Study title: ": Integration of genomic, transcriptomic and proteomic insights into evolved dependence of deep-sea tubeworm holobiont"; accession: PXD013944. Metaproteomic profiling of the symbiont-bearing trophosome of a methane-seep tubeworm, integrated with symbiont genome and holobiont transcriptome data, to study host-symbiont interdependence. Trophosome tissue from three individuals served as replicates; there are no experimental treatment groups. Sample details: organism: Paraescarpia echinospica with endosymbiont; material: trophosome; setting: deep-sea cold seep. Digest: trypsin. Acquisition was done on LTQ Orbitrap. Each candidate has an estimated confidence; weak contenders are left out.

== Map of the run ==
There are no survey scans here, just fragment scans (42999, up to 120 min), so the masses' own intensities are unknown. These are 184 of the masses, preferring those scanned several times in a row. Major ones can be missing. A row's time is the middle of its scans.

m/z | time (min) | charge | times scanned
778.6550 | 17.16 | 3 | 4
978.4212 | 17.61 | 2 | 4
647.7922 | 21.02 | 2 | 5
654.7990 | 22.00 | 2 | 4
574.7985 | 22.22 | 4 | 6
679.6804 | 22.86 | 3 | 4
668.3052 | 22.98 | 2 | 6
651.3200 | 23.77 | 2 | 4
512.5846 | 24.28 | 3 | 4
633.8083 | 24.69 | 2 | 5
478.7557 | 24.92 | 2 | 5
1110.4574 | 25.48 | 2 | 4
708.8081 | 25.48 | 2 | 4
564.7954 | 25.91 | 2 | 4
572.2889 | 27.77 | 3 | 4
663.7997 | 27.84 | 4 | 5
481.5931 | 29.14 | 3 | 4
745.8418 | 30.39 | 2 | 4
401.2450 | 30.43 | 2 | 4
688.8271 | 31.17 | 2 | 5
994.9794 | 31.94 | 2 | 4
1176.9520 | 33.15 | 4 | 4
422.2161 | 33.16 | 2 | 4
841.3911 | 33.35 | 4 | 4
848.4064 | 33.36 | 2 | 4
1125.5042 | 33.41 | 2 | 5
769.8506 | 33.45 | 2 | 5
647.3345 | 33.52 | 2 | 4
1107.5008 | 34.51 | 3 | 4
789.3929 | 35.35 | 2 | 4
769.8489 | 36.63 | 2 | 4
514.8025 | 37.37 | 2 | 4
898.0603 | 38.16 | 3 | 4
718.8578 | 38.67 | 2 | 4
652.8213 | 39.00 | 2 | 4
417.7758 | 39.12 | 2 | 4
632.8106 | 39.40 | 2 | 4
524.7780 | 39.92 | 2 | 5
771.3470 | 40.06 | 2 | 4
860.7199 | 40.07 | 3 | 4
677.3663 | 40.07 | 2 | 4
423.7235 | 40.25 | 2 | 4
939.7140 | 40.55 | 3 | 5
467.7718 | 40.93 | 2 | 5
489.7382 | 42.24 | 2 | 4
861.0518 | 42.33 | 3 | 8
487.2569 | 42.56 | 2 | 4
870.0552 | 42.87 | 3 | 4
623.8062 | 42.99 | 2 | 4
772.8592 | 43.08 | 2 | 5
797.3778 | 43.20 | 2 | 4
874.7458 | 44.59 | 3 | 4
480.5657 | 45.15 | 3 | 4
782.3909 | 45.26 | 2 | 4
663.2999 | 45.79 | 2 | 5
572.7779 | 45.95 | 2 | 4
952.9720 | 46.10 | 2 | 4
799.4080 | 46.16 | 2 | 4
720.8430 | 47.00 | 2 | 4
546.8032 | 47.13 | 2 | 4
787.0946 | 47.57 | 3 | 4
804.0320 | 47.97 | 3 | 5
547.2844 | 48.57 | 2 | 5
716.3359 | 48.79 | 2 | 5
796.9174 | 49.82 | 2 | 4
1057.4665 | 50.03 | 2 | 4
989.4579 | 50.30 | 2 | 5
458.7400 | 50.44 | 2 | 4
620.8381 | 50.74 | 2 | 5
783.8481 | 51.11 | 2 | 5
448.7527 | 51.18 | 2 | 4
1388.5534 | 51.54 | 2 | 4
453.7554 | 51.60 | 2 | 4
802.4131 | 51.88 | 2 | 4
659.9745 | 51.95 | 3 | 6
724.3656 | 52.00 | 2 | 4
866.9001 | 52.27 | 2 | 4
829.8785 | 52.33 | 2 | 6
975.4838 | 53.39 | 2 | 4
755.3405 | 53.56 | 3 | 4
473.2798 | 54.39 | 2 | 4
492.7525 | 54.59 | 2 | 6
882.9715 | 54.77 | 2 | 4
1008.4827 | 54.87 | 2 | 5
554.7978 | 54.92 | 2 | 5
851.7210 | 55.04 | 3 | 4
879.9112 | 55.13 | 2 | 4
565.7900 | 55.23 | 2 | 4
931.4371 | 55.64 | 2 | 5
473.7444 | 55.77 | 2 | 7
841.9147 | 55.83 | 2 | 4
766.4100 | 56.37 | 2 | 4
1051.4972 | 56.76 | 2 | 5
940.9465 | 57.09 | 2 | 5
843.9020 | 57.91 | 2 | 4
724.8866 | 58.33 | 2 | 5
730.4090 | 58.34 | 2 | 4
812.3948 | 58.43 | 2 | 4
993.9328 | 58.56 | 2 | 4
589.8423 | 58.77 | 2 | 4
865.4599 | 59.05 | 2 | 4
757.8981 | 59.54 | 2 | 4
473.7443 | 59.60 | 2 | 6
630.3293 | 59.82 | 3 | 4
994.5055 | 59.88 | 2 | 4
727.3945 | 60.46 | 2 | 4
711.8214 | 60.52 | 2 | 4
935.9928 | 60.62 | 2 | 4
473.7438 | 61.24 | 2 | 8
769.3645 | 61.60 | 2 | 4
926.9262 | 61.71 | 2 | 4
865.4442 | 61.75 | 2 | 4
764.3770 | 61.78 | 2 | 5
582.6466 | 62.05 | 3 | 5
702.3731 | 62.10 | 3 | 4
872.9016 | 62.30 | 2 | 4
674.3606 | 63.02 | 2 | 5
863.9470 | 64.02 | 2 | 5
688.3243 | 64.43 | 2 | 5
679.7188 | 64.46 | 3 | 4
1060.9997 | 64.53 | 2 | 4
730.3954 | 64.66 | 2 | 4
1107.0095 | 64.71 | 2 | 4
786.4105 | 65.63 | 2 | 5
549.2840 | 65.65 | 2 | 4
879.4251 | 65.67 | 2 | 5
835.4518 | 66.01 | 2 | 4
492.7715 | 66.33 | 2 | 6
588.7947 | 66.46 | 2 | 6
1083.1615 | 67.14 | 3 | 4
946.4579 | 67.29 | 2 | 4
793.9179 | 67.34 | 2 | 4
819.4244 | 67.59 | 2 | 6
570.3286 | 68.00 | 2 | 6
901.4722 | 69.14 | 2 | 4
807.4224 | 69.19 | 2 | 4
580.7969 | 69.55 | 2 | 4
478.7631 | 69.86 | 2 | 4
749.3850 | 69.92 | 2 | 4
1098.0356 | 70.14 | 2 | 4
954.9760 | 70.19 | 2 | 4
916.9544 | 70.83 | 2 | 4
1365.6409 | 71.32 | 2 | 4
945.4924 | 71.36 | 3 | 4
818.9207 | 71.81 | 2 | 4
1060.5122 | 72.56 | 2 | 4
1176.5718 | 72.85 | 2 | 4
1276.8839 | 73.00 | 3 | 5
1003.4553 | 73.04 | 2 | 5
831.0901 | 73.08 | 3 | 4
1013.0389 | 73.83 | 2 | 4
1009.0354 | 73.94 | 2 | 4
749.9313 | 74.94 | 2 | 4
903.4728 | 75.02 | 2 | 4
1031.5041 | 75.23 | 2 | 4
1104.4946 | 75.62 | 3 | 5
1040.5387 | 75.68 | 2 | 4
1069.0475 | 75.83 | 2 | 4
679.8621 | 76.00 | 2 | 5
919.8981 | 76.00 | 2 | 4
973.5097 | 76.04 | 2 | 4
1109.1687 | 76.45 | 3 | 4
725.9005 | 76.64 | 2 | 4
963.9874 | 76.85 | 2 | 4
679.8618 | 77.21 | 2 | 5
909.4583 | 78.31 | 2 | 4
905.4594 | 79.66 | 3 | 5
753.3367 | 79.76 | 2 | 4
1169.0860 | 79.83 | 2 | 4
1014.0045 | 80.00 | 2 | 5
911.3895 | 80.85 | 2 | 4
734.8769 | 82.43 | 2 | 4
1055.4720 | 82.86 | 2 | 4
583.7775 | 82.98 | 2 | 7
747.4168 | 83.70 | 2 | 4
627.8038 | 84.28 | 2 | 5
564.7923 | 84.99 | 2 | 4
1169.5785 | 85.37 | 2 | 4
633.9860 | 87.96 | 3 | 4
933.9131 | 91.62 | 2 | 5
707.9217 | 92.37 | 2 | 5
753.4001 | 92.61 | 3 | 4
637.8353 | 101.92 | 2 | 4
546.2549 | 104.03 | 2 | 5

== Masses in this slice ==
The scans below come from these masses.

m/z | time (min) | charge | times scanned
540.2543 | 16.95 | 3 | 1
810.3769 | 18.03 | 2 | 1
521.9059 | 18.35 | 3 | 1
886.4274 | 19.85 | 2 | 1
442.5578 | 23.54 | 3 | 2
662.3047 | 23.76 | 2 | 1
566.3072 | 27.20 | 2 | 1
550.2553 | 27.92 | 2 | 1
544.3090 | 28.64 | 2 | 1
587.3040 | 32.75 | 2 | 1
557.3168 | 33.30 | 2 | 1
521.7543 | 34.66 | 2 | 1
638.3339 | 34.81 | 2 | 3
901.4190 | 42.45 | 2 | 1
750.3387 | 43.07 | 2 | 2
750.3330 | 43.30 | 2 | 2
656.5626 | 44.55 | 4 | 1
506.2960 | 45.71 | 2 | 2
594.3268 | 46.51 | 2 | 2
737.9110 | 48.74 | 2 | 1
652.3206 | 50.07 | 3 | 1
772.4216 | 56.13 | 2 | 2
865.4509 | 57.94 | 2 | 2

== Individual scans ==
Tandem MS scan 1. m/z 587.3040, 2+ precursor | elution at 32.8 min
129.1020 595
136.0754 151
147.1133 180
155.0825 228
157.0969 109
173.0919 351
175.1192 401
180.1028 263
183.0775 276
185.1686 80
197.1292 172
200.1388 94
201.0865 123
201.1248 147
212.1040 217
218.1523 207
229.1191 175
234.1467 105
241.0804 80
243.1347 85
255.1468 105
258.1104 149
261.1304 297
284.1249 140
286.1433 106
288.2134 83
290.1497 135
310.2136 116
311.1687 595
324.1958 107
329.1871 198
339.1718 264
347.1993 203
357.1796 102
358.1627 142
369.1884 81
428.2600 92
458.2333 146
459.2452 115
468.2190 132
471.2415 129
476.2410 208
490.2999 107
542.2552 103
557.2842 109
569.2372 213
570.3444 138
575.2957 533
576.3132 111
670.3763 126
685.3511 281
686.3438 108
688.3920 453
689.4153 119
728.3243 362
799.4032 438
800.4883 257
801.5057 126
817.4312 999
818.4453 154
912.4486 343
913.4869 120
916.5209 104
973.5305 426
Leading candidate: EAGVEIVEEAK
ID confidence: 99%
Fragment assignments:
129.1020 595 y1-H2O
136.0754 151 unknown
147.1133 180 y1
155.0825 228 unknown
157.0969 109 unknown
173.0919 351 a2
175.1192 401 unknown
180.1028 263 unknown
183.0775 276 b2-H2O
185.1686 80 unknown
197.1292 172 unknown
200.1388 94 y2-H2O
201.0865 123 b2
201.1248 147 y2-NH3
212.1040 217 unknown
218.1523 207 y2
229.1191 175 unknown
234.1467 105 unknown
241.0804 80 unknown
243.1347 85 unknown
255.1468 105 unknown
258.1104 149 b3
261.1304 297 unknown
284.1249 140 unknown
286.1433 106 internal-GVE
288.2134 83 unknown
290.1497 135 unknown
310.2136 116 unknown
311.1687 595 unknown
324.1958 107 unknown
329.1871 198 y3-H2O
339.1718 264 b4-H2O
347.1993 203 y3
357.1796 102 b4
358.1627 142 internal-VEE
369.1884 81 unknown
428.2600 92 unknown
458.2333 146 y4-H2O
459.2452 115 unknown
468.2190 132 b5-H2O
471.2415 129 unknown
476.2410 208 y4
490.2999 107 unknown
542.2552 103 unknown
557.2842 109 y5-H2O
569.2372 213 unknown
570.3444 138 unknown
575.2957 533 y5
576.3132 111 unknown
670.3763 126 y6-H2O
685.3511 281 unknown
686.3438 108 unknown
688.3920 453 y6
689.4153 119 unknown
728.3243 362 unknown
799.4032 438 unknown
800.4883 257 unknown
801.5057 126 unknown
817.4312 999 y7
818.4453 154 unknown
912.4486 343 unknown
913.4869 120 unknown
916.5209 104 y8
973.5305 426 y9

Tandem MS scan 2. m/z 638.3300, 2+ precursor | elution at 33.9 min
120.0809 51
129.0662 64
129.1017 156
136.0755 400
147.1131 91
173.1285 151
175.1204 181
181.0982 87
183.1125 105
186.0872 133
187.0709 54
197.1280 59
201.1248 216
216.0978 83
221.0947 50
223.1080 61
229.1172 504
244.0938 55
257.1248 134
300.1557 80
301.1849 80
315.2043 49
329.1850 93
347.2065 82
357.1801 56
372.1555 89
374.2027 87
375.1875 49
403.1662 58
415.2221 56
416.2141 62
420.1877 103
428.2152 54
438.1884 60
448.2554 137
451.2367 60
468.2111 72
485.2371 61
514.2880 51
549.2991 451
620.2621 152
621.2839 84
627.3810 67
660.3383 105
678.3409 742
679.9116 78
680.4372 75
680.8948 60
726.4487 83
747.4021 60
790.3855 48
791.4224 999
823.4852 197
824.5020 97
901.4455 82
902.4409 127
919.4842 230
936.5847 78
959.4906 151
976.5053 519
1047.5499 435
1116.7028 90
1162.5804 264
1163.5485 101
Leading candidate: LDAGQLETTATR
ID confidence: 99%
Fragment assignments:
120.0809 51 unknown
129.0662 64 internal-AG
129.1017 156 unknown
136.0755 400 unknown
147.1131 91 unknown
173.1285 151 unknown
175.1204 181 y1
181.0982 87 unknown
183.1125 105 unknown
186.0872 133 internal-GQ
187.0709 54 internal-DA
197.1280 59 unknown
201.1248 216 a2
216.0978 83 unknown
221.0947 50 unknown
223.1080 61 unknown
229.1172 504 b2
244.0938 55 internal-DAG
257.1248 134 internal-AGQ
300.1557 80 b3
301.1849 80 unknown
315.2043 49 unknown
329.1850 93 a4
347.2065 82 y3
357.1801 56 b4
372.1555 89 unknown
374.2027 87 unknown
375.1875 49 internal-TTAT
403.1662 58 unknown
415.2221 56 unknown
416.2141 62 unknown
420.1877 103 unknown
428.2152 54 internal-GQLE
438.1884 60 unknown
448.2554 137 y4
451.2367 60 y8-H2O 2+
468.2111 72 b5-NH3
485.2371 61 b5
514.2880 51 unknown
549.2991 451 y5
620.2621 152 unknown
621.2839 84 unknown
627.3810 67 unknown
660.3383 105 y6-H2O
678.3409 742 y6
679.9116 78 unknown
680.4372 75 unknown
680.8948 60 unknown
726.4487 83 unknown
747.4021 60 unknown
790.3855 48 unknown
791.4224 999 y7
823.4852 197 unknown
824.5020 97 unknown
901.4455 82 unknown
902.4409 127 y8-NH3
919.4842 230 y8
936.5847 78 unknown
959.4906 151 y9-NH3
976.5053 519 y9
1047.5499 435 y10
1116.7028 90 unknown
1162.5804 264 y11
1163.5485 101 unknown

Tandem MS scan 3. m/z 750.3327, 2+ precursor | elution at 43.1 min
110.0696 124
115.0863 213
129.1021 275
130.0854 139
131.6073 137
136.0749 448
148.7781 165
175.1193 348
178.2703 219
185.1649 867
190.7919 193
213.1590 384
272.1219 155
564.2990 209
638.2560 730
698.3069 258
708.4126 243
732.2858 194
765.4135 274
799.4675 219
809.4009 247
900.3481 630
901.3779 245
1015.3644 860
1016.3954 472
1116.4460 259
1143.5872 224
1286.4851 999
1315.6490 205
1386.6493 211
Leading candidate: LVGDVDFDSC[Carbamidomethyl]SER as its M+1 isotope
ID confidence: 85%
Fragment assignments:
110.0696 124 unknown
115.0863 213 unknown
129.1021 275 unknown
130.0854 139 unknown
131.6073 137 unknown
136.0749 448 unknown
148.7781 165 unknown
175.1193 348 y1
178.2703 219 unknown
185.1649 867 a2
190.7919 193 unknown
213.1590 384 b2
272.1219 155 internal-VGD
564.2990 209 unknown
638.2560 730 y5
698.3069 258 unknown
708.4126 243 unknown
732.2858 194 unknown
765.4135 274 unknown
799.4675 219 unknown
809.4009 247 unknown
900.3481 630 y7
901.3779 245 unknown
1015.3644 860 y8
1016.3954 472 unknown
1116.4460 259 unknown
1143.5872 224 unknown
1286.4851 999 y11
1315.6490 205 unknown
1386.6493 211 unknown

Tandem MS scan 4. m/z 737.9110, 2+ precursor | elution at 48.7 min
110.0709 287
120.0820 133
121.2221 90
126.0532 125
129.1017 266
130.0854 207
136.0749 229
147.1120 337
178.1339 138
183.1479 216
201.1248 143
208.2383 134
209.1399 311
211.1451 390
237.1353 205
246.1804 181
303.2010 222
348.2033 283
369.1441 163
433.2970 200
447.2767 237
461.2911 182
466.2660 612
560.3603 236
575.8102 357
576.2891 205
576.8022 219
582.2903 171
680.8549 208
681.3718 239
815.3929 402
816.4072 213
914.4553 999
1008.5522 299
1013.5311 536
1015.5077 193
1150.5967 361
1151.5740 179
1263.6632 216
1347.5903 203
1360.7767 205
Leading candidate: LPLHVVAYDYGVK as its M+1 isotope
ID confidence: 99%
Fragment assignments:
110.0709 287 Imm-H
120.0820 133 unknown
121.2221 90 unknown
126.0532 125 unknown
129.1017 266 y1-H2O
130.0854 207 y1-NH3
136.0749 229 Imm-Y
147.1120 337 y1
178.1339 138 unknown
183.1479 216 a2
201.1248 143 unknown
208.2383 134 unknown
209.1399 311 internal-HV-CO
211.1451 390 b2
237.1353 205 internal-HV
246.1804 181 y2
303.2010 222 y3
348.2033 283 internal-PLH
369.1441 163 unknown
433.2970 200 unknown
447.2767 237 unknown
461.2911 182 b4
466.2660 612 y4
560.3603 236 b5
575.8102 357 unknown
576.2891 205 unknown
576.8022 219 unknown
582.2903 171 unknown
680.8549 208 y12 2+
681.3718 239 unknown
815.3929 402 y7
816.4072 213 unknown
914.4553 999 y8
1008.5522 299 b9
1013.5311 536 y9
1015.5077 193 unknown
1150.5967 361 y10
1151.5740 179 unknown
1263.6632 216 y11
1347.5903 203 unknown
1360.7767 205 unknown

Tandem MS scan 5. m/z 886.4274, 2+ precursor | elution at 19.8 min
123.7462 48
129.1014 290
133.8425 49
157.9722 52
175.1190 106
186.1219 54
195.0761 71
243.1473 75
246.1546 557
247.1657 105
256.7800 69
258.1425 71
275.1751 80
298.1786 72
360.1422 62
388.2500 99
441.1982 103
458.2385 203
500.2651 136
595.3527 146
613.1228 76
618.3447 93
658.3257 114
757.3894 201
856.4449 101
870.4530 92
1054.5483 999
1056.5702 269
Leading candidate: EETDGGKPTVVAEPDAR as its M+1 isotope
ID confidence: 99%
Fragment assignments:
123.7462 48 unknown
129.1014 290 unknown
133.8425 49 unknown
157.9722 52 unknown
175.1190 106 y1
186.1219 54 unknown
195.0761 71 unknown
243.1473 75 internal-GGK
246.1546 557 y2
247.1657 105 unknown
256.7800 69 unknown
258.1425 71 unknown
275.1751 80 unknown
298.1786 72 internal-PTV
360.1422 62 b3
388.2500 99 unknown
441.1982 103 unknown
458.2385 203 y4
500.2651 136 unknown
595.3527 146 unknown
613.1228 76 unknown
618.3447 93 unknown
658.3257 114 y6
757.3894 201 y7
856.4449 101 y8
870.4530 92 unknown
1054.5483 999 y10
1056.5702 269 unknown

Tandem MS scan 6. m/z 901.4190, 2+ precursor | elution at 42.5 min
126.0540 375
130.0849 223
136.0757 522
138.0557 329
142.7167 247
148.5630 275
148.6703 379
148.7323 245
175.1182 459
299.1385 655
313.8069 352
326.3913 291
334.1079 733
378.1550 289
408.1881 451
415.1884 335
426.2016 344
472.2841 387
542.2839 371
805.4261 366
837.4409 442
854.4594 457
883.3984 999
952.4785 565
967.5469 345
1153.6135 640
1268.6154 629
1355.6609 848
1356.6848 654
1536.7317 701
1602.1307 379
Leading candidate: GEM[Oxidation]ISDGELNSHDILR
ID confidence: 90%
Fragment assignments:
126.0540 375 unknown
130.0849 223 unknown
136.0757 522 unknown
138.0557 329 unknown
142.7167 247 unknown
148.5630 275 unknown
148.6703 379 unknown
148.7323 245 unknown
175.1182 459 y1
299.1385 655 unknown
313.8069 352 unknown
326.3913 291 unknown
334.1079 733 b3
378.1550 289 unknown
408.1881 451 unknown
415.1884 335 unknown
426.2016 344 unknown
472.2841 387 unknown
542.2839 371 unknown
805.4261 366 unknown
837.4409 442 unknown
854.4594 457 y7
883.3984 999 unknown
952.4785 565 unknown
967.5469 345 y8
1153.6135 640 y10
1268.6154 629 y11
1355.6609 848 y12
1356.6848 654 unknown
1536.7317 701 unknown
1602.1307 379 unknown

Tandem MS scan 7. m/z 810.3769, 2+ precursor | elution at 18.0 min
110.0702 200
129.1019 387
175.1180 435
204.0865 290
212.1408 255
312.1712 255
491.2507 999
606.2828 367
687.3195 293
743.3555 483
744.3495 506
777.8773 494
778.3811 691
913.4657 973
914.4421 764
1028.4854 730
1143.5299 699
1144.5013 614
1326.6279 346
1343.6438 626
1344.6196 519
Leading candidate: KM[Oxidation]SIDDGIHDTAGSR as its M+1 isotope
ID confidence: 99%
Fragment assignments:
110.0702 200 Imm-H
129.1019 387 unknown
175.1180 435 y1
204.0865 290 unknown
212.1408 255 b2-CH4SO
312.1712 255 unknown
491.2507 999 y5
606.2828 367 y6
687.3195 293 unknown
743.3555 483 y7
744.3495 506 unknown
777.8773 494 unknown
778.3811 691 unknown
913.4657 973 y9
914.4421 764 unknown
1028.4854 730 y10
1143.5299 699 y11
1144.5013 614 unknown
1326.6279 346 y13-NH3
1343.6438 626 y13
1344.6196 519 unknown

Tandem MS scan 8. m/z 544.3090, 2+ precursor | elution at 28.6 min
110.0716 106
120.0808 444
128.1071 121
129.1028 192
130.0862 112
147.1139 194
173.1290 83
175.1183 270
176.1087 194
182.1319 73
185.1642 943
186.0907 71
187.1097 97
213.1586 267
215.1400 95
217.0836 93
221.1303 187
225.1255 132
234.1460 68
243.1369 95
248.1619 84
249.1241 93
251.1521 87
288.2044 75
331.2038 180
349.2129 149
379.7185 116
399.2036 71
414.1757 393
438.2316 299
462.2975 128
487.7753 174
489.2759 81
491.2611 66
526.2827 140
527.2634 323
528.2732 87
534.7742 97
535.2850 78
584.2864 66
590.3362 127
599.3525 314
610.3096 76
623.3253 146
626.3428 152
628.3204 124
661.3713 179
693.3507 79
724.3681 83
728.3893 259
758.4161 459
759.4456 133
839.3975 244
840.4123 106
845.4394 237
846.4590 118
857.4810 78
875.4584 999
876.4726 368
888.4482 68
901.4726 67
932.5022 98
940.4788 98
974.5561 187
Leading candidate: LVFEHITTK
ID confidence: 99%
Fragment assignments:
110.0716 106 Imm-H
120.0808 444 Imm-F
128.1071 121 unknown
129.1028 192 y1-H2O
130.0862 112 y1-NH3
147.1139 194 y1
173.1290 83 unknown
175.1183 270 unknown
176.1087 194 unknown
182.1319 73 unknown
185.1642 943 a2
186.0907 71 unknown
187.1097 97 unknown
213.1586 267 b2
215.1400 95 internal-IT
217.0836 93 unknown
221.1303 187 unknown
225.1255 132 unknown
234.1460 68 unknown
243.1369 95 unknown
248.1619 84 y2
249.1241 93 unknown
251.1521 87 internal-HI
288.2044 75 unknown
331.2038 180 y3-H2O
349.2129 149 y3
379.7185 116 unknown
399.2036 71 unknown
414.1757 393 unknown
438.2316 299 y7 2+
462.2975 128 y4
487.7753 174 y8 2+
489.2759 81 b4
491.2611 66 unknown
526.2827 140 unknown
527.2634 323 internal-FEHI
528.2732 87 unknown
534.7742 97 unknown
535.2850 78 unknown
584.2864 66 unknown
590.3362 127 unknown
599.3525 314 y5
610.3096 76 unknown
623.3253 146 unknown
626.3428 152 b5
628.3204 124 unknown
661.3713 179 unknown
693.3507 79 unknown
724.3681 83 unknown
728.3893 259 y6
758.4161 459 unknown
759.4456 133 unknown
839.3975 244 unknown
840.4123 106 unknown
845.4394 237 unknown
846.4590 118 unknown
857.4810 78 unknown
875.4584 999 y7
876.4726 368 unknown
888.4482 68 unknown
901.4726 67 unknown
932.5022 98 unknown
940.4788 98 unknown
974.5561 187 unknown

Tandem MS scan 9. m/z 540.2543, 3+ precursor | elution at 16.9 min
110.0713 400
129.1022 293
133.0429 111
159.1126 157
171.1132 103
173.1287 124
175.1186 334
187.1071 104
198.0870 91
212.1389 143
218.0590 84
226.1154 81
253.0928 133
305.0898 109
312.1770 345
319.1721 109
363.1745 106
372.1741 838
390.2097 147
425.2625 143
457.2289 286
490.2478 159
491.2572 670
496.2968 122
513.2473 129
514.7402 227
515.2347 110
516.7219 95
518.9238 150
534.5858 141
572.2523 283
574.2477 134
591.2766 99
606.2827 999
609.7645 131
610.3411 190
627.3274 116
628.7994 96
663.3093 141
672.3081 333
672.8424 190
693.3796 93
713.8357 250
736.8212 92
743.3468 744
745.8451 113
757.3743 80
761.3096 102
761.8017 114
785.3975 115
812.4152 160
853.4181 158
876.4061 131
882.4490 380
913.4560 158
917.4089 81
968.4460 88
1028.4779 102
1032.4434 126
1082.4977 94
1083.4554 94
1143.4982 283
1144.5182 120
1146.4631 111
Leading candidate: KM[Oxidation]SIDDGIHDTAGSR
ID confidence: 99%
Fragment assignments:
110.0713 400 Imm-H
129.1022 293 unknown
133.0429 111 unknown
159.1126 157 unknown
171.1132 103 internal-GI
173.1287 124 unknown
175.1186 334 y1
187.1071 104 unknown
198.0870 91 unknown
212.1389 143 b2-CH4SO
218.0590 84 unknown
226.1154 81 unknown
253.0928 133 internal-HD
305.0898 109 unknown
312.1770 345 unknown
319.1721 109 y3
363.1745 106 b3
372.1741 838 y7 2+
390.2097 147 y4
425.2625 143 unknown
457.2289 286 y9 2+
490.2478 159 unknown
491.2572 670 y5
496.2968 122 unknown
513.2473 129 unknown
514.7402 227 y10 2+
515.2347 110 unknown
516.7219 95 unknown
518.9238 150 precursor-CH4SO 3+
534.5858 141 precursor-NH3 3+
572.2523 283 y11 2+
574.2477 134 b5-NH3
591.2766 99 b5
606.2827 999 y6
609.7645 131 unknown
610.3411 190 unknown
627.3274 116 unknown
628.7994 96 y12 2+
663.3093 141 y13-H2O 2+
672.3081 333 y13 2+
672.8424 190 unknown
693.3796 93 unknown
713.8357 250 y14-CH4SO 2+
736.8212 92 y14-H2O 2+
743.3468 744 y7
745.8451 113 y14 2+
757.3743 80 unknown
761.3096 102 unknown
761.8017 114 unknown
785.3975 115 unknown
812.4152 160 b8-CH4SO
853.4181 158 unknown
876.4061 131 b8
882.4490 380 unknown
913.4560 158 y9
917.4089 81 unknown
968.4460 88 unknown
1028.4779 102 y10
1032.4434 126 unknown
1082.4977 94 unknown
1083.4554 94 unknown
1143.4982 283 y11
1144.5182 120 unknown
1146.4631 111 unknown

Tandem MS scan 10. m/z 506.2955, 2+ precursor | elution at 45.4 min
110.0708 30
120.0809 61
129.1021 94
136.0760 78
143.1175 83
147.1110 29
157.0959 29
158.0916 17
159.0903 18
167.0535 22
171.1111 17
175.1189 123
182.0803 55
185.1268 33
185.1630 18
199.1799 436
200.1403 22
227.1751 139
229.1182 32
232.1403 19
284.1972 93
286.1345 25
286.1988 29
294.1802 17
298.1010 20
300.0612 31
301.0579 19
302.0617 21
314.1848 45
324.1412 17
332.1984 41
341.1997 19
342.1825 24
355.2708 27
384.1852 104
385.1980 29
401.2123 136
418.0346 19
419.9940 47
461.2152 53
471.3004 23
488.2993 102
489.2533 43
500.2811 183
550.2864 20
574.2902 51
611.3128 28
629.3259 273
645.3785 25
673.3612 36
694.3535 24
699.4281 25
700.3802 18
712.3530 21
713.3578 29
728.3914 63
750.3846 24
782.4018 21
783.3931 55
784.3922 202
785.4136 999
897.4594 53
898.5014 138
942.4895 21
Leading candidate: LLGVEVPER
ID confidence: 99%
Fragment assignments:
110.0708 30 unknown
120.0809 61 unknown
129.1021 94 internal-GV-CO
136.0760 78 unknown
143.1175 83 internal-LG-CO
147.1110 29 unknown
157.0959 29 internal-GV
158.0916 17 y1-NH3
159.0903 18 unknown
167.0535 22 unknown
171.1111 17 internal-LG
175.1189 123 y1
182.0803 55 unknown
185.1268 33 unknown
185.1630 18 unknown
199.1799 436 a2
200.1403 22 unknown
227.1751 139 b2
229.1182 32 internal-VE
232.1403 19 unknown
284.1972 93 b3
286.1345 25 unknown
286.1988 29 unknown
294.1802 17 unknown
298.1010 20 unknown
300.0612 31 unknown
301.0579 19 unknown
302.0617 21 unknown
314.1848 45 unknown
324.1412 17 unknown
332.1984 41 unknown
341.1997 19 unknown
342.1825 24 unknown
355.2708 27 unknown
384.1852 104 y3-NH3
385.1980 29 unknown
401.2123 136 y3
418.0346 19 unknown
419.9940 47 unknown
461.2152 53 unknown
471.3004 23 unknown
488.2993 102 unknown
489.2533 43 unknown
500.2811 183 y4
550.2864 20 unknown
574.2902 51 unknown
611.3128 28 y5-H2O
629.3259 273 y5
645.3785 25 unknown
673.3612 36 unknown
694.3535 24 unknown
699.4281 25 unknown
700.3802 18 unknown
712.3530 21 unknown
713.3578 29 unknown
728.3914 63 y6
750.3846 24 unknown
782.4018 21 unknown
783.3931 55 unknown
784.3922 202 unknown
785.4136 999 y7
897.4594 53 unknown
898.5014 138 y8
942.4895 21 unknown

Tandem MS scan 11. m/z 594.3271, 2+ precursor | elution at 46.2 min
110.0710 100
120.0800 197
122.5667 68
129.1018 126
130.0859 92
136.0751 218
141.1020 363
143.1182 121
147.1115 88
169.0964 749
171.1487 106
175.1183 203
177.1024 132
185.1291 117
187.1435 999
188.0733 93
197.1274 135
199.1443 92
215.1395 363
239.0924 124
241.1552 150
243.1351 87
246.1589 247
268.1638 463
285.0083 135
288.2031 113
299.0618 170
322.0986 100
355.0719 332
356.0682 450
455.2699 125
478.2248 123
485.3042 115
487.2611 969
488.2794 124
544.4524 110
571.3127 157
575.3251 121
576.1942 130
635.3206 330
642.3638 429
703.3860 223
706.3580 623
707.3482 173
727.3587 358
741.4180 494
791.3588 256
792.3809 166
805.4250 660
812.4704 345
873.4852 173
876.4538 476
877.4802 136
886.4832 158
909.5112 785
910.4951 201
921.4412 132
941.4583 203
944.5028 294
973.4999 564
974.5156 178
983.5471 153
Leading candidate: TLPAVAM[Oxidation]LEAR
ID confidence: 99%
Fragment assignments:
110.0710 100 unknown
120.0800 197 unknown
122.5667 68 unknown
129.1018 126 unknown
130.0859 92 unknown
136.0751 218 unknown
141.1020 363 unknown
143.1182 121 unknown
147.1115 88 unknown
169.0964 749 unknown
171.1487 106 unknown
175.1183 203 y1
177.1024 132 unknown
185.1291 117 unknown
187.1435 999 a2
188.0733 93 unknown
197.1274 135 b2-H2O
199.1443 92 unknown
215.1395 363 b2
239.0924 124 unknown
241.1552 150 unknown
243.1351 87 unknown
246.1589 247 y2
268.1638 463 internal-PAV
285.0083 135 unknown
288.2031 113 unknown
299.0618 170 unknown
322.0986 100 unknown
355.0719 332 unknown
356.0682 450 unknown
455.2699 125 unknown
478.2248 123 unknown
485.3042 115 unknown
487.2611 969 y9 2+
488.2794 124 y4
544.4524 110 unknown
571.3127 157 unknown
575.3251 121 unknown
576.1942 130 unknown
635.3206 330 y5
642.3638 429 unknown
703.3860 223 unknown
706.3580 623 y6
707.3482 173 unknown
727.3587 358 unknown
741.4180 494 unknown
791.3588 256 unknown
792.3809 166 unknown
805.4250 660 y7
812.4704 345 unknown
873.4852 173 unknown
876.4538 476 y8
877.4802 136 unknown
886.4832 158 unknown
909.5112 785 y9-CH4SO
910.4951 201 unknown
921.4412 132 unknown
941.4583 203 unknown
944.5028 294 unknown
973.4999 564 y9
974.5156 178 unknown
983.5471 153 unknown

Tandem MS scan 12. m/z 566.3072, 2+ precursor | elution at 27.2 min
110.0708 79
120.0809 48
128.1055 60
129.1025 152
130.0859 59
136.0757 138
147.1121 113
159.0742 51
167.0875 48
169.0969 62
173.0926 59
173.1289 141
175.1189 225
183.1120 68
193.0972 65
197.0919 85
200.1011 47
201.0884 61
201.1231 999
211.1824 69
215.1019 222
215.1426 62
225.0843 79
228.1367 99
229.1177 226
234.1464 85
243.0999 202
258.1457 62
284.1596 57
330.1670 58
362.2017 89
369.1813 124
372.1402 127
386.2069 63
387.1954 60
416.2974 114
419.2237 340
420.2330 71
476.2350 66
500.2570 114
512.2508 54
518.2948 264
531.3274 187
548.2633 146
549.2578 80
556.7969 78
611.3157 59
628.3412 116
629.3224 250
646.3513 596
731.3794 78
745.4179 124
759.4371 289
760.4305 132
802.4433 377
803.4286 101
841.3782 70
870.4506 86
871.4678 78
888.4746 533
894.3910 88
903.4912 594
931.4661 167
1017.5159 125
Leading candidate: DITGVQVGGASK
ID confidence: 90%
Fragment assignments:
110.0708 79 unknown
120.0809 48 unknown
128.1055 60 unknown
129.1025 152 y1-H2O
130.0859 59 y1-NH3
136.0757 138 unknown
147.1121 113 y1
159.0742 51 unknown
167.0875 48 unknown
169.0969 62 unknown
173.0926 59 unknown
173.1289 141 unknown
175.1189 225 unknown
183.1120 68 unknown
193.0972 65 unknown
197.0919 85 unknown
200.1011 47 unknown
201.0884 61 unknown
201.1231 999 a2
211.1824 69 unknown
215.1019 222 unknown
215.1426 62 unknown
225.0843 79 unknown
228.1367 99 unknown
229.1177 226 b2
234.1464 85 y2
243.0999 202 unknown
258.1457 62 internal-TGV
284.1596 57 unknown
330.1670 58 b3
362.2017 89 y4
369.1813 124 b4-H2O
372.1402 127 unknown
386.2069 63 unknown
387.1954 60 unknown
416.2974 114 unknown
419.2237 340 y5
420.2330 71 unknown
476.2350 66 unknown
500.2570 114 unknown
512.2508 54 unknown
518.2948 264 y6
531.3274 187 unknown
548.2633 146 unknown
549.2578 80 unknown
556.7969 78 unknown
611.3157 59 unknown
628.3412 116 y7-H2O
629.3224 250 y7-NH3
646.3513 596 y7
731.3794 78 unknown
745.4179 124 y8
759.4371 289 unknown
760.4305 132 unknown
802.4433 377 y9
803.4286 101 unknown
841.3782 70 unknown
870.4506 86 unknown
871.4678 78 unknown
888.4746 533 unknown
894.3910 88 unknown
903.4912 594 y10
931.4661 167 unknown
1017.5159 125 unknown

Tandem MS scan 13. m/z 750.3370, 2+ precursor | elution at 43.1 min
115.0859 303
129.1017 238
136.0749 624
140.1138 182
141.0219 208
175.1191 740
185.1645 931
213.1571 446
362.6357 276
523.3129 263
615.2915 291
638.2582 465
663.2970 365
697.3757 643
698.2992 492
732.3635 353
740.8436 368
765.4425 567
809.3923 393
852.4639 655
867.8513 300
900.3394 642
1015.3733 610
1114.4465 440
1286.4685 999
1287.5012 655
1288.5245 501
Leading candidate: LVGDVDFDSC[Carbamidomethyl]SER as its M+1 isotope
ID confidence: 90%
Fragment assignments:
115.0859 303 unknown
129.1017 238 unknown
136.0749 624 unknown
140.1138 182 unknown
141.0219 208 unknown
175.1191 740 y1
185.1645 931 a2
213.1571 446 b2
362.6357 276 unknown
523.3129 263 unknown
615.2915 291 unknown
638.2582 465 y5
663.2970 365 unknown
697.3757 643 unknown
698.2992 492 unknown
732.3635 353 unknown
740.8436 368 unknown
765.4425 567 unknown
809.3923 393 unknown
852.4639 655 unknown
867.8513 300 unknown
900.3394 642 y7
1015.3733 610 y8
1114.4465 440 y9
1286.4685 999 unknown
1287.5012 655 unknown
1288.5245 501 unknown

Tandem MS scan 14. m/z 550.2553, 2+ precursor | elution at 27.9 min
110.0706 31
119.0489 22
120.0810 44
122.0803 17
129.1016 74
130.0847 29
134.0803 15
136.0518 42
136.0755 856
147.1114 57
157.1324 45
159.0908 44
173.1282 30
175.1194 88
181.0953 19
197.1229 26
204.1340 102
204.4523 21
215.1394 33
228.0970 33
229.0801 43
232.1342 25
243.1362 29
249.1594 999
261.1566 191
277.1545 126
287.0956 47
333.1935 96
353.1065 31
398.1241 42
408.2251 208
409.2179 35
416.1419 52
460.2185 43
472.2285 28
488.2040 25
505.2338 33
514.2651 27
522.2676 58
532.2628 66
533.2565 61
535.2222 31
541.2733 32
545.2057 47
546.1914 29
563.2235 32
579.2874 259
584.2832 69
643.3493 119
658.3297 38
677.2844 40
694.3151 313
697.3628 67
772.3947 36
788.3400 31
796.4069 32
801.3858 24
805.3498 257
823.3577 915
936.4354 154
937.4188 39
Leading candidate: YIEDGNFGGK
ID confidence: 99%
Fragment assignments:
110.0706 31 unknown
119.0489 22 unknown
120.0810 44 Imm-F
122.0803 17 unknown
129.1016 74 y1-H2O
130.0847 29 y1-NH3
134.0803 15 unknown
136.0518 42 unknown
136.0755 856 Imm-Y
147.1114 57 y1
157.1324 45 unknown
159.0908 44 unknown
173.1282 30 unknown
175.1194 88 unknown
181.0953 19 unknown
197.1229 26 unknown
204.1340 102 y2
204.4523 21 unknown
215.1394 33 internal-IE-CO
228.0970 33 unknown
229.0801 43 unknown
232.1342 25 unknown
243.1362 29 internal-IE
249.1594 999 a2
261.1566 191 y3
277.1545 126 b2
287.0956 47 unknown
333.1935 96 unknown
353.1065 31 unknown
398.1241 42 unknown
408.2251 208 y4
409.2179 35 unknown
416.1419 52 internal-EDGN
460.2185 43 unknown
472.2285 28 unknown
488.2040 25 unknown
505.2338 33 unknown
514.2651 27 unknown
522.2676 58 y5
532.2628 66 unknown
533.2565 61 unknown
535.2222 31 unknown
541.2733 32 unknown
545.2057 47 unknown
546.1914 29 unknown
563.2235 32 unknown
579.2874 259 y6
584.2832 69 unknown
643.3493 119 unknown
658.3297 38 unknown
677.2844 40 y7-NH3
694.3151 313 y7
697.3628 67 unknown
772.3947 36 unknown
788.3400 31 unknown
796.4069 32 unknown
801.3858 24 unknown
805.3498 257 y8-H2O
823.3577 915 y8
936.4354 154 y9
937.4188 39 unknown

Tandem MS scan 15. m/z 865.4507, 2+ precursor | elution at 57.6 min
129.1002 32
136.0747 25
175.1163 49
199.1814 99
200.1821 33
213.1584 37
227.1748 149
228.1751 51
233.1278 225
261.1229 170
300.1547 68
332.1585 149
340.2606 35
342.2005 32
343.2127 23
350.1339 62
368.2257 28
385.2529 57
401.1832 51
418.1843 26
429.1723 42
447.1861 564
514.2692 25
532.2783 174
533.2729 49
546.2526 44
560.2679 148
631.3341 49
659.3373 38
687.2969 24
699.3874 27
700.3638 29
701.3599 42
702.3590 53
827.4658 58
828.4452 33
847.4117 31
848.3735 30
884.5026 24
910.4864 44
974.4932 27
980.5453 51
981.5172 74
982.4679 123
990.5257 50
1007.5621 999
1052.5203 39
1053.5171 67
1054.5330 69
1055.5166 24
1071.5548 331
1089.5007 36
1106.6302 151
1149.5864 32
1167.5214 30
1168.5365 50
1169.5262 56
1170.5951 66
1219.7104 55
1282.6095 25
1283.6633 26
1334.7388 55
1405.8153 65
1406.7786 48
Leading candidate: PYADIVPM[Oxidation]GASVQPLR
ID confidence: 99%
Fragment assignments:
129.1002 32 unknown
136.0747 25 Imm-Y
175.1163 49 y1
199.1814 99 unknown
200.1821 33 unknown
213.1584 37 unknown
227.1748 149 unknown
228.1751 51 unknown
233.1278 225 a2
261.1229 170 b2
300.1547 68 internal-ADI
332.1585 149 b3
340.2606 35 unknown
342.2005 32 unknown
343.2127 23 unknown
350.1339 62 internal-YAD
368.2257 28 y3-NH3
385.2529 57 y3
401.1832 51 internal-VPM[Oxidation]G
418.1843 26 unknown
429.1723 42 b4-H2O
447.1861 564 b4
514.2692 25 unknown
532.2783 174 unknown
533.2729 49 unknown
546.2526 44 unknown
560.2679 148 b5
631.3341 49 unknown
659.3373 38 b6
687.2969 24 unknown
699.3874 27 unknown
700.3638 29 unknown
701.3599 42 unknown
702.3590 53 unknown
827.4658 58 y8
828.4452 33 unknown
847.4117 31 unknown
848.3735 30 unknown
884.5026 24 unknown
910.4864 44 unknown
974.4932 27 y9
980.5453 51 unknown
981.5172 74 unknown
982.4679 123 unknown
990.5257 50 unknown
1007.5621 999 y10-CH4SO
1052.5203 39 unknown
1053.5171 67 unknown
1054.5330 69 y10-NH3
1055.5166 24 unknown
1071.5548 331 y10
1089.5007 36 unknown
1106.6302 151 y11-CH4SO
1149.5864 32 unknown
1167.5214 30 unknown
1168.5365 50 unknown
1169.5262 56 unknown
1170.5951 66 unknown
1219.7104 55 y12-CH4SO
1282.6095 25 unknown
1283.6633 26 unknown
1334.7388 55 y13-CH4SO
1405.8153 65 unknown
1406.7786 48 unknown

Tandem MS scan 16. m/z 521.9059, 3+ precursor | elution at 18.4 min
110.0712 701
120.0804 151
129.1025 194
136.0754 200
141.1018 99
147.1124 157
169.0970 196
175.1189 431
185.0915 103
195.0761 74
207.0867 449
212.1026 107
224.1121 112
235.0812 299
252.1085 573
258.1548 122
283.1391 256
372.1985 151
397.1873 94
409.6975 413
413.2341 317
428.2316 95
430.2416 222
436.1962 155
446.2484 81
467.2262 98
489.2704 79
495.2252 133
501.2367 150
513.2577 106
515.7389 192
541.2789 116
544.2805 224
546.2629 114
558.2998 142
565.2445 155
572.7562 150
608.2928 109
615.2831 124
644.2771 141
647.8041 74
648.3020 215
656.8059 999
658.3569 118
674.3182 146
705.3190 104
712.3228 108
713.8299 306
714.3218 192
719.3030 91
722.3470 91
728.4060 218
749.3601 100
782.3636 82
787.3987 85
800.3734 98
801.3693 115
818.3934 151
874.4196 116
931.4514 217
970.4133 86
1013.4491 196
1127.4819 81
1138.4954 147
Leading candidate: HNPANPDWADRDR
ID confidence: 99%
Fragment assignments:
110.0712 701 Imm-H
120.0804 151 unknown
129.1025 194 unknown
136.0754 200 unknown
141.1018 99 internal-PA-CO
147.1124 157 unknown
169.0970 196 internal-PA
175.1189 431 y1
185.0915 103 unknown
195.0761 74 unknown
207.0867 449 unknown
212.1026 107 internal-NP
224.1121 112 a2
235.0812 299 b2-NH3
252.1085 573 b2
258.1548 122 unknown
283.1391 256 internal-NPA
372.1985 151 unknown
397.1873 94 unknown
409.6975 413 y6 2+
413.2341 317 unknown
428.2316 95 y3-H2O
430.2416 222 unknown
436.1962 155 unknown
446.2484 81 y3
467.2262 98 unknown
489.2704 79 unknown
495.2252 133 unknown
501.2367 150 unknown
513.2577 106 unknown
515.7389 192 y8 2+
541.2789 116 unknown
544.2805 224 unknown
546.2629 114 unknown
558.2998 142 unknown
565.2445 155 unknown
572.7562 150 y9 2+
608.2928 109 unknown
615.2831 124 y5-NH3
644.2771 141 unknown
647.8041 74 y11-H2O 2+
648.3020 215 y11-NH3 2+
656.8059 999 y11 2+
658.3569 118 unknown
674.3182 146 unknown
705.3190 104 y12-NH3 2+
712.3228 108 unknown
713.8299 306 y12 2+
714.3218 192 unknown
719.3030 91 unknown
722.3470 91 unknown
728.4060 218 unknown
749.3601 100 unknown
782.3636 82 unknown
787.3987 85 unknown
800.3734 98 y6-H2O
801.3693 115 y6-NH3
818.3934 151 y6
874.4196 116 unknown
931.4514 217 unknown
970.4133 86 unknown
1013.4491 196 y8-NH3
1127.4819 81 y9-NH3
1138.4954 147 unknown

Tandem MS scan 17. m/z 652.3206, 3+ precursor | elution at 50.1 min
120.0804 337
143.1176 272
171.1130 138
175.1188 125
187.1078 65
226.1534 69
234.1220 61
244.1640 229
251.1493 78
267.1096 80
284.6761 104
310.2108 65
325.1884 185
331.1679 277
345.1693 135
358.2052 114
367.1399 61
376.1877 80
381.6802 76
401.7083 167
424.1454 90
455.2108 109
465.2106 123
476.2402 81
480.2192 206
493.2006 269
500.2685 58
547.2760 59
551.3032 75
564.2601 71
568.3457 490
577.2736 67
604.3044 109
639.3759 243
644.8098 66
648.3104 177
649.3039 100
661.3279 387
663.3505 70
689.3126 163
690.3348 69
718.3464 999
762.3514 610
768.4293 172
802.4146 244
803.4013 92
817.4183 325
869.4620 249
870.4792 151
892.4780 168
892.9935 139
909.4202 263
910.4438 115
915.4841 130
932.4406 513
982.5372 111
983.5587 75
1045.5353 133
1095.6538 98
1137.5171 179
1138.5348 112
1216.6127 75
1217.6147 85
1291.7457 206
Leading candidate: LHGGDPANFLDVGGGATAER as its M+1 isotope
ID confidence: 99%
Fragment assignments:
120.0804 337 Imm-F
143.1176 272 unknown
171.1130 138 unknown
175.1188 125 y1
187.1078 65 unknown
226.1534 69 unknown
234.1220 61 unknown
244.1640 229 unknown
251.1493 78 b2
267.1096 80 unknown
284.6761 104 unknown
310.2108 65 unknown
325.1884 185 unknown
331.1679 277 y7 2+
345.1693 135 unknown
358.2052 114 unknown
367.1399 61 unknown
376.1877 80 internal-FLD
381.6802 76 b8 2+
401.7083 167 unknown
424.1454 90 unknown
455.2108 109 b9 2+
465.2106 123 unknown
476.2402 81 y4
480.2192 206 b5
493.2006 269 unknown
500.2685 58 unknown
547.2760 59 y5
551.3032 75 unknown
564.2601 71 unknown
568.3457 490 unknown
577.2736 67 b6
604.3044 109 y6
639.3759 243 unknown
644.8098 66 y13-H2O 2+
648.3104 177 b7
649.3039 100 unknown
661.3279 387 y7
663.3505 70 unknown
689.3126 163 unknown
690.3348 69 unknown
718.3464 999 y8
762.3514 610 b8
768.4293 172 unknown
802.4146 244 unknown
803.4013 92 unknown
817.4183 325 y9
869.4620 249 unknown
870.4792 151 unknown
892.4780 168 unknown
892.9935 139 unknown
909.4202 263 b9
910.4438 115 unknown
915.4841 130 unknown
932.4406 513 y10
982.5372 111 unknown
983.5587 75 unknown
1045.5353 133 y11
1095.6538 98 unknown
1137.5171 179 b11
1138.5348 112 unknown
1216.6127 75 unknown
1217.6147 85 unknown
1291.7457 206 unknown

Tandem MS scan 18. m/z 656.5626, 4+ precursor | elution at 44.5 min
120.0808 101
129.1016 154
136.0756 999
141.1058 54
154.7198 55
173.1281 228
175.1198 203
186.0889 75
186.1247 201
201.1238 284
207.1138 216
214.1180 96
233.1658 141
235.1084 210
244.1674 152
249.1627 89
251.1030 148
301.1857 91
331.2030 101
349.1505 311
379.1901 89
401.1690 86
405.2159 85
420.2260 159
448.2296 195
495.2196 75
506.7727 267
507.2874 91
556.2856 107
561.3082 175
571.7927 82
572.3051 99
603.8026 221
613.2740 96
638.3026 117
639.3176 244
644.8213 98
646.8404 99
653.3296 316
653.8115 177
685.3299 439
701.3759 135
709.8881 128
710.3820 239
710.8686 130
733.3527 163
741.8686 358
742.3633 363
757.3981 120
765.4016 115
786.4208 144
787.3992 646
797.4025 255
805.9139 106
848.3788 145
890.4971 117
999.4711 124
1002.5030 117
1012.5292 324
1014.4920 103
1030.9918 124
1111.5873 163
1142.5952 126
Leading candidate: YANVLGDDYQLYGM[Oxidation]SKPEREEK as its M+2 isotope
ID confidence: 90%
Fragment assignments:
120.0808 101 unknown
129.1016 154 y1-H2O
136.0756 999 Imm-Y
141.1058 54 unknown
154.7198 55 unknown
173.1281 228 unknown
175.1198 203 unknown
186.0889 75 unknown
186.1247 201 unknown
201.1238 284 unknown
207.1138 216 a2
214.1180 96 unknown
233.1658 141 unknown
235.1084 210 b2
244.1674 152 unknown
249.1627 89 unknown
251.1030 148 unknown
301.1857 91 unknown
331.2030 101 unknown
349.1505 311 b3
379.1901 89 unknown
401.1690 86 internal-LGDD
405.2159 85 internal-YQL
420.2260 159 unknown
448.2296 195 unknown
495.2196 75 unknown
506.7727 267 unknown
507.2874 91 unknown
556.2856 107 unknown
561.3082 175 b5
571.7927 82 y10-CH4SO 2+
572.3051 99 unknown
603.8026 221 y10 2+
613.2740 96 unknown
638.3026 117 unknown
639.3176 244 unknown
644.8213 98 unknown
646.8404 99 unknown
653.3296 316 y11-CH4SO 2+
653.8115 177 unknown
685.3299 439 y11 2+
701.3759 135 unknown
709.8881 128 unknown
710.3820 239 unknown
710.8686 130 unknown
733.3527 163 b7
741.8686 358 y12 2+
742.3633 363 unknown
757.3981 120 unknown
765.4016 115 unknown
786.4208 144 unknown
787.3992 646 y6
797.4025 255 unknown
805.9139 106 unknown
848.3788 145 b8
890.4971 117 unknown
999.4711 124 unknown
1002.5030 117 unknown
1012.5292 324 unknown
1014.4920 103 unknown
1030.9918 124 unknown
1111.5873 163 unknown
1142.5952 126 unknown

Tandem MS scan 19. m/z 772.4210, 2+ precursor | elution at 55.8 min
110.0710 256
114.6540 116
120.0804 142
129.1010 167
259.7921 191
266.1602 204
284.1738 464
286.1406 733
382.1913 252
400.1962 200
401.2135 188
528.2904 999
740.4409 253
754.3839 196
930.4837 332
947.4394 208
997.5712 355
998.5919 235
Leading candidate: IGDLM[Oxidation]GTVIVPFHK as its M+1 isotope
ID confidence: 90%
Fragment assignments:
110.0710 256 Imm-H
114.6540 116 unknown
120.0804 142 Imm-F
129.1010 167 y1-H2O
259.7921 191 unknown
266.1602 204 y2-H2O
284.1738 464 y2
286.1406 733 b3
382.1913 252 unknown
400.1962 200 unknown
401.2135 188 unknown
528.2904 999 y4
740.4409 253 y6
754.3839 196 unknown
930.4837 332 unknown
947.4394 208 unknown
997.5712 355 y9
998.5919 235 unknown

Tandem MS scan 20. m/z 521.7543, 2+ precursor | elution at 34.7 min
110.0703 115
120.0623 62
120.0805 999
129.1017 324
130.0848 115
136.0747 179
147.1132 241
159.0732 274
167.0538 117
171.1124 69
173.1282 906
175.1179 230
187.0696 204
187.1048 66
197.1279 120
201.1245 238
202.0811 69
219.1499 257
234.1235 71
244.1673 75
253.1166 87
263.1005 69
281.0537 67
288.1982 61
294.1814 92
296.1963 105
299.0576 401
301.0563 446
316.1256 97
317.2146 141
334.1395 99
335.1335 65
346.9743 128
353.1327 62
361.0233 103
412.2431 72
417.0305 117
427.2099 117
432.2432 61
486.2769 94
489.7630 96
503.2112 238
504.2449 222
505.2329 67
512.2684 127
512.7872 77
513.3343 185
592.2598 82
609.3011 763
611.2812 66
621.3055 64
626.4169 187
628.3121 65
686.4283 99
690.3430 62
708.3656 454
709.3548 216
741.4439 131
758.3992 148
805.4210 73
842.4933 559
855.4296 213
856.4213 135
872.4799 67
Leading candidate: DAFVSNNFK as its M+1 isotope
ID confidence: 99%
Fragment assignments:
110.0703 115 unknown
120.0623 62 unknown
120.0805 999 Imm-F
129.1017 324 y1-H2O
130.0848 115 y1-NH3
136.0747 179 unknown
147.1132 241 y1
159.0732 274 unknown
167.0538 117 unknown
171.1124 69 unknown
173.1282 906 unknown
175.1179 230 unknown
187.0696 204 b2
187.1048 66 unknown
197.1279 120 unknown
201.1245 238 unknown
202.0811 69 unknown
219.1499 257 unknown
234.1235 71 unknown
244.1673 75 unknown
253.1166 87 unknown
263.1005 69 unknown
281.0537 67 unknown
288.1982 61 unknown
294.1814 92 y2
296.1963 105 unknown
299.0576 401 unknown
301.0563 446 unknown
316.1256 97 b3-H2O
317.2146 141 unknown
334.1395 99 b3
335.1335 65 unknown
346.9743 128 unknown
353.1327 62 unknown
361.0233 103 unknown
412.2431 72 unknown
417.0305 117 unknown
427.2099 117 unknown
432.2432 61 unknown
486.2769 94 unknown
489.7630 96 unknown
503.2112 238 unknown
504.2449 222 unknown
505.2329 67 y4-NH3
512.2684 127 unknown
512.7872 77 unknown
513.3343 185 unknown
592.2598 82 unknown
609.3011 763 y5
611.2812 66 unknown
621.3055 64 unknown
626.4169 187 unknown
628.3121 65 unknown
686.4283 99 unknown
690.3430 62 unknown
708.3656 454 y6
709.3548 216 unknown
741.4439 131 unknown
758.3992 148 unknown
805.4210 73 unknown
842.4933 559 unknown
855.4296 213 y7
856.4213 135 unknown
872.4799 67 unknown

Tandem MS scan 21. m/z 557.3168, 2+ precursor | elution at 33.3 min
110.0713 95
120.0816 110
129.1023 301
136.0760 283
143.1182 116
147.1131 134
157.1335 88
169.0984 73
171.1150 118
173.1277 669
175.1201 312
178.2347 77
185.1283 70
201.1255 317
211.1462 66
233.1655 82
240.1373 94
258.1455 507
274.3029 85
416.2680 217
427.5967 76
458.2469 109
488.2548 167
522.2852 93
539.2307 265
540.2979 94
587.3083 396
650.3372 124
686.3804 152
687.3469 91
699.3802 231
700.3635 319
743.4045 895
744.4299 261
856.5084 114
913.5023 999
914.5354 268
Leading candidate: TVGIGVVSPER
ID confidence: 99%
Fragment assignments:
110.0713 95 unknown
120.0816 110 unknown
129.1023 301 unknown
136.0760 283 unknown
143.1182 116 internal-GI-CO
147.1131 134 unknown
157.1335 88 unknown
169.0984 73 unknown
171.1150 118 internal-GI
173.1277 669 a2
175.1201 312 y1
178.2347 77 unknown
185.1283 70 unknown
201.1255 317 b2
211.1462 66 unknown
233.1655 82 unknown
240.1373 94 b3-H2O
258.1455 507 b3
274.3029 85 unknown
416.2680 217 unknown
427.5967 76 unknown
458.2469 109 unknown
488.2548 167 y4
522.2852 93 unknown
539.2307 265 unknown
540.2979 94 unknown
587.3083 396 y5
650.3372 124 unknown
686.3804 152 y6
687.3469 91 unknown
699.3802 231 unknown
700.3635 319 unknown
743.4045 895 y7
744.4299 261 unknown
856.5084 114 unknown
913.5023 999 y9
914.5354 268 unknown

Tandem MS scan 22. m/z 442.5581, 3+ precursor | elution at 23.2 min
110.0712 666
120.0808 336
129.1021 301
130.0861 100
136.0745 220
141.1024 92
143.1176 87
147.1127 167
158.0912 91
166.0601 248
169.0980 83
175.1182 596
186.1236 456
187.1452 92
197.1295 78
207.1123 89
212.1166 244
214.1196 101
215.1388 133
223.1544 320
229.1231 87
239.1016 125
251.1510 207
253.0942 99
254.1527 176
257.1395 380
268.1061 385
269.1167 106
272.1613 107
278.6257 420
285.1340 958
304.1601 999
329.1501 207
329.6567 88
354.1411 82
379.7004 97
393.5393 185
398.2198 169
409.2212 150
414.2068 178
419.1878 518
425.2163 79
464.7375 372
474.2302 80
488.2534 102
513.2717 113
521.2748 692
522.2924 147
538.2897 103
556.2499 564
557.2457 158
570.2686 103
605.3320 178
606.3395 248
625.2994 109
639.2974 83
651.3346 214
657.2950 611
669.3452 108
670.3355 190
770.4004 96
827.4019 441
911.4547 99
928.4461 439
Leading candidate: FHLTGLTHDER
ID confidence: 99%
Fragment assignments:
110.0712 666 Imm-H
120.0808 336 Imm-F
129.1021 301 unknown
130.0861 100 unknown
136.0745 220 unknown
141.1024 92 unknown
143.1176 87 unknown
147.1127 167 unknown
158.0912 91 y1-NH3
166.0601 248 unknown
169.0980 83 unknown
175.1182 596 y1
186.1236 456 unknown
187.1452 92 internal-LT-CO
197.1295 78 internal-LT-H2O
207.1123 89 unknown
212.1166 244 unknown
214.1196 101 unknown
215.1388 133 internal-LT
223.1544 320 internal-HL-CO
229.1231 87 unknown
239.1016 125 unknown
251.1510 207 internal-HL
253.0942 99 internal-HD
254.1527 176 unknown
257.1395 380 a2
268.1061 385 unknown
269.1167 106 unknown
272.1613 107 internal-LTG
278.6257 420 y4 2+
285.1340 958 b2
304.1601 999 y2
329.1501 207 y5 2+
329.6567 88 unknown
354.1411 82 internal-THD
379.7004 97 unknown
393.5393 185 unknown
398.2198 169 b3
409.2212 150 internal-HLTG
414.2068 178 y7 2+
419.1878 518 y3
425.2163 79 unknown
464.7375 372 unknown
474.2302 80 unknown
488.2534 102 unknown
513.2717 113 unknown
521.2748 692 y9 2+
522.2924 147 unknown
538.2897 103 unknown
556.2499 564 y4
557.2457 158 unknown
570.2686 103 unknown
605.3320 178 unknown
606.3395 248 unknown
625.2994 109 unknown
639.2974 83 unknown
651.3346 214 unknown
657.2950 611 y5
669.3452 108 unknown
670.3355 190 unknown
770.4004 96 unknown
827.4019 441 y7
911.4547 99 unknown
928.4461 439 y8

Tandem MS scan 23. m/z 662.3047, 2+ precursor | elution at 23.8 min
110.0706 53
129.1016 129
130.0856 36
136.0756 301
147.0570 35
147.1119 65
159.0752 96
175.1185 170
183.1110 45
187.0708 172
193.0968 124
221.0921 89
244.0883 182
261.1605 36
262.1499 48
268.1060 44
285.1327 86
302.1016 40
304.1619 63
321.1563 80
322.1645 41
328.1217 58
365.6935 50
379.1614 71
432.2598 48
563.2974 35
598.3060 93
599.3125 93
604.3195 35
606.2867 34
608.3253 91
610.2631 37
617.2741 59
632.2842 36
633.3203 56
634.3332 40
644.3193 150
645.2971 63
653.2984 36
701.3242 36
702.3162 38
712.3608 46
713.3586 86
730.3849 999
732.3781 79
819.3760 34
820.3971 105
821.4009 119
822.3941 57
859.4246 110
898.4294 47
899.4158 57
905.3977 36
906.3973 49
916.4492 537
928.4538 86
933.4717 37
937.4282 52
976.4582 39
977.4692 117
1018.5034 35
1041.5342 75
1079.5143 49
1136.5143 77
Leading candidate: DAGYGEPSNGSIR as its M+1 isotope
ID confidence: 99%
Fragment assignments:
110.0706 53 unknown
129.1016 129 unknown
130.0856 36 unknown
136.0756 301 Imm-Y
147.0570 35 unknown
147.1119 65 unknown
159.0752 96 a2
175.1185 170 y1
183.1110 45 unknown
187.0708 172 b2
193.0968 124 internal-GY-CO
221.0921 89 internal-GY
244.0883 182 b3
261.1605 36 unknown
262.1499 48 unknown
268.1060 44 unknown
285.1327 86 unknown
302.1016 40 unknown
304.1619 63 unknown
321.1563 80 unknown
322.1645 41 unknown
328.1217 58 unknown
365.6935 50 y7 2+
379.1614 71 unknown
432.2598 48 y4
563.2974 35 unknown
598.3060 93 unknown
599.3125 93 unknown
604.3195 35 unknown
606.2867 34 unknown
608.3253 91 unknown
610.2631 37 unknown
617.2741 59 unknown
632.2842 36 unknown
633.3203 56 y6
634.3332 40 unknown
644.3193 150 unknown
645.2971 63 unknown
653.2984 36 precursor-NH3 2+
701.3242 36 unknown
702.3162 38 unknown
712.3608 46 y7-H2O
713.3586 86 y7-NH3
730.3849 999 y7
732.3781 79 unknown
819.3760 34 unknown
820.3971 105 unknown
821.4009 119 unknown
822.3941 57 unknown
859.4246 110 y8
898.4294 47 y9-H2O
899.4158 57 y9-NH3
905.3977 36 unknown
906.3973 49 unknown
916.4492 537 y9
928.4538 86 unknown
933.4717 37 unknown
937.4282 52 unknown
976.4582 39 unknown
977.4692 117 unknown
1018.5034 35 unknown
1041.5342 75 unknown
1079.5143 49 y10
1136.5143 77 y11

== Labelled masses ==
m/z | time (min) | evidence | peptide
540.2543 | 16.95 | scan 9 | KM[Oxidation]SIDDGIHDTAGSR
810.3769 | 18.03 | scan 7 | KM[Oxidation]SIDDGIHDTAGSR as its M+1 isotope
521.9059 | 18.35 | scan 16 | HNPANPDWADRDR
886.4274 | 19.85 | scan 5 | EETDGGKPTVVAEPDAR as its M+1 isotope
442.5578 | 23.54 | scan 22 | FHLTGLTHDER
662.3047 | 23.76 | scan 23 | DAGYGEPSNGSIR as its M+1 isotope
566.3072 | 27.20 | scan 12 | DITGVQVGGASK
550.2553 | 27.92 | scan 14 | YIEDGNFGGK
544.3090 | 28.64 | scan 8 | LVFEHITTK
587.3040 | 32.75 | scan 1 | EAGVEIVEEAK
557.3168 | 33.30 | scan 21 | TVGIGVVSPER
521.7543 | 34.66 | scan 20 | DAFVSNNFK as its M+1 isotope
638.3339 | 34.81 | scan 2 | LDAGQLETTATR
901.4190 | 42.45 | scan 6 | GEM[Oxidation]ISDGELNSHDILR
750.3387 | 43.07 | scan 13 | LVGDVDFDSC[Carbamidomethyl]SER as its M+1 isotope
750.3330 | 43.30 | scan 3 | LVGDVDFDSC[Carbamidomethyl]SER as its M+1 isotope
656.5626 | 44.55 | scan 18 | YANVLGDDYQLYGM[Oxidation]SKPEREEK as its M+2 isotope
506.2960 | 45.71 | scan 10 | LLGVEVPER
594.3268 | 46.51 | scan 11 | TLPAVAM[Oxidation]LEAR
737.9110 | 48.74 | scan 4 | LPLHVVAYDYGVK as its M+1 isotope
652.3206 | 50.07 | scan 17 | LHGGDPANFLDVGGGATAER as its M+1 isotope
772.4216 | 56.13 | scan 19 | IGDLM[Oxidation]GTVIVPFHK as its M+1 isotope
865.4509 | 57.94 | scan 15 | PYADIVPM[Oxidation]GASVQPLR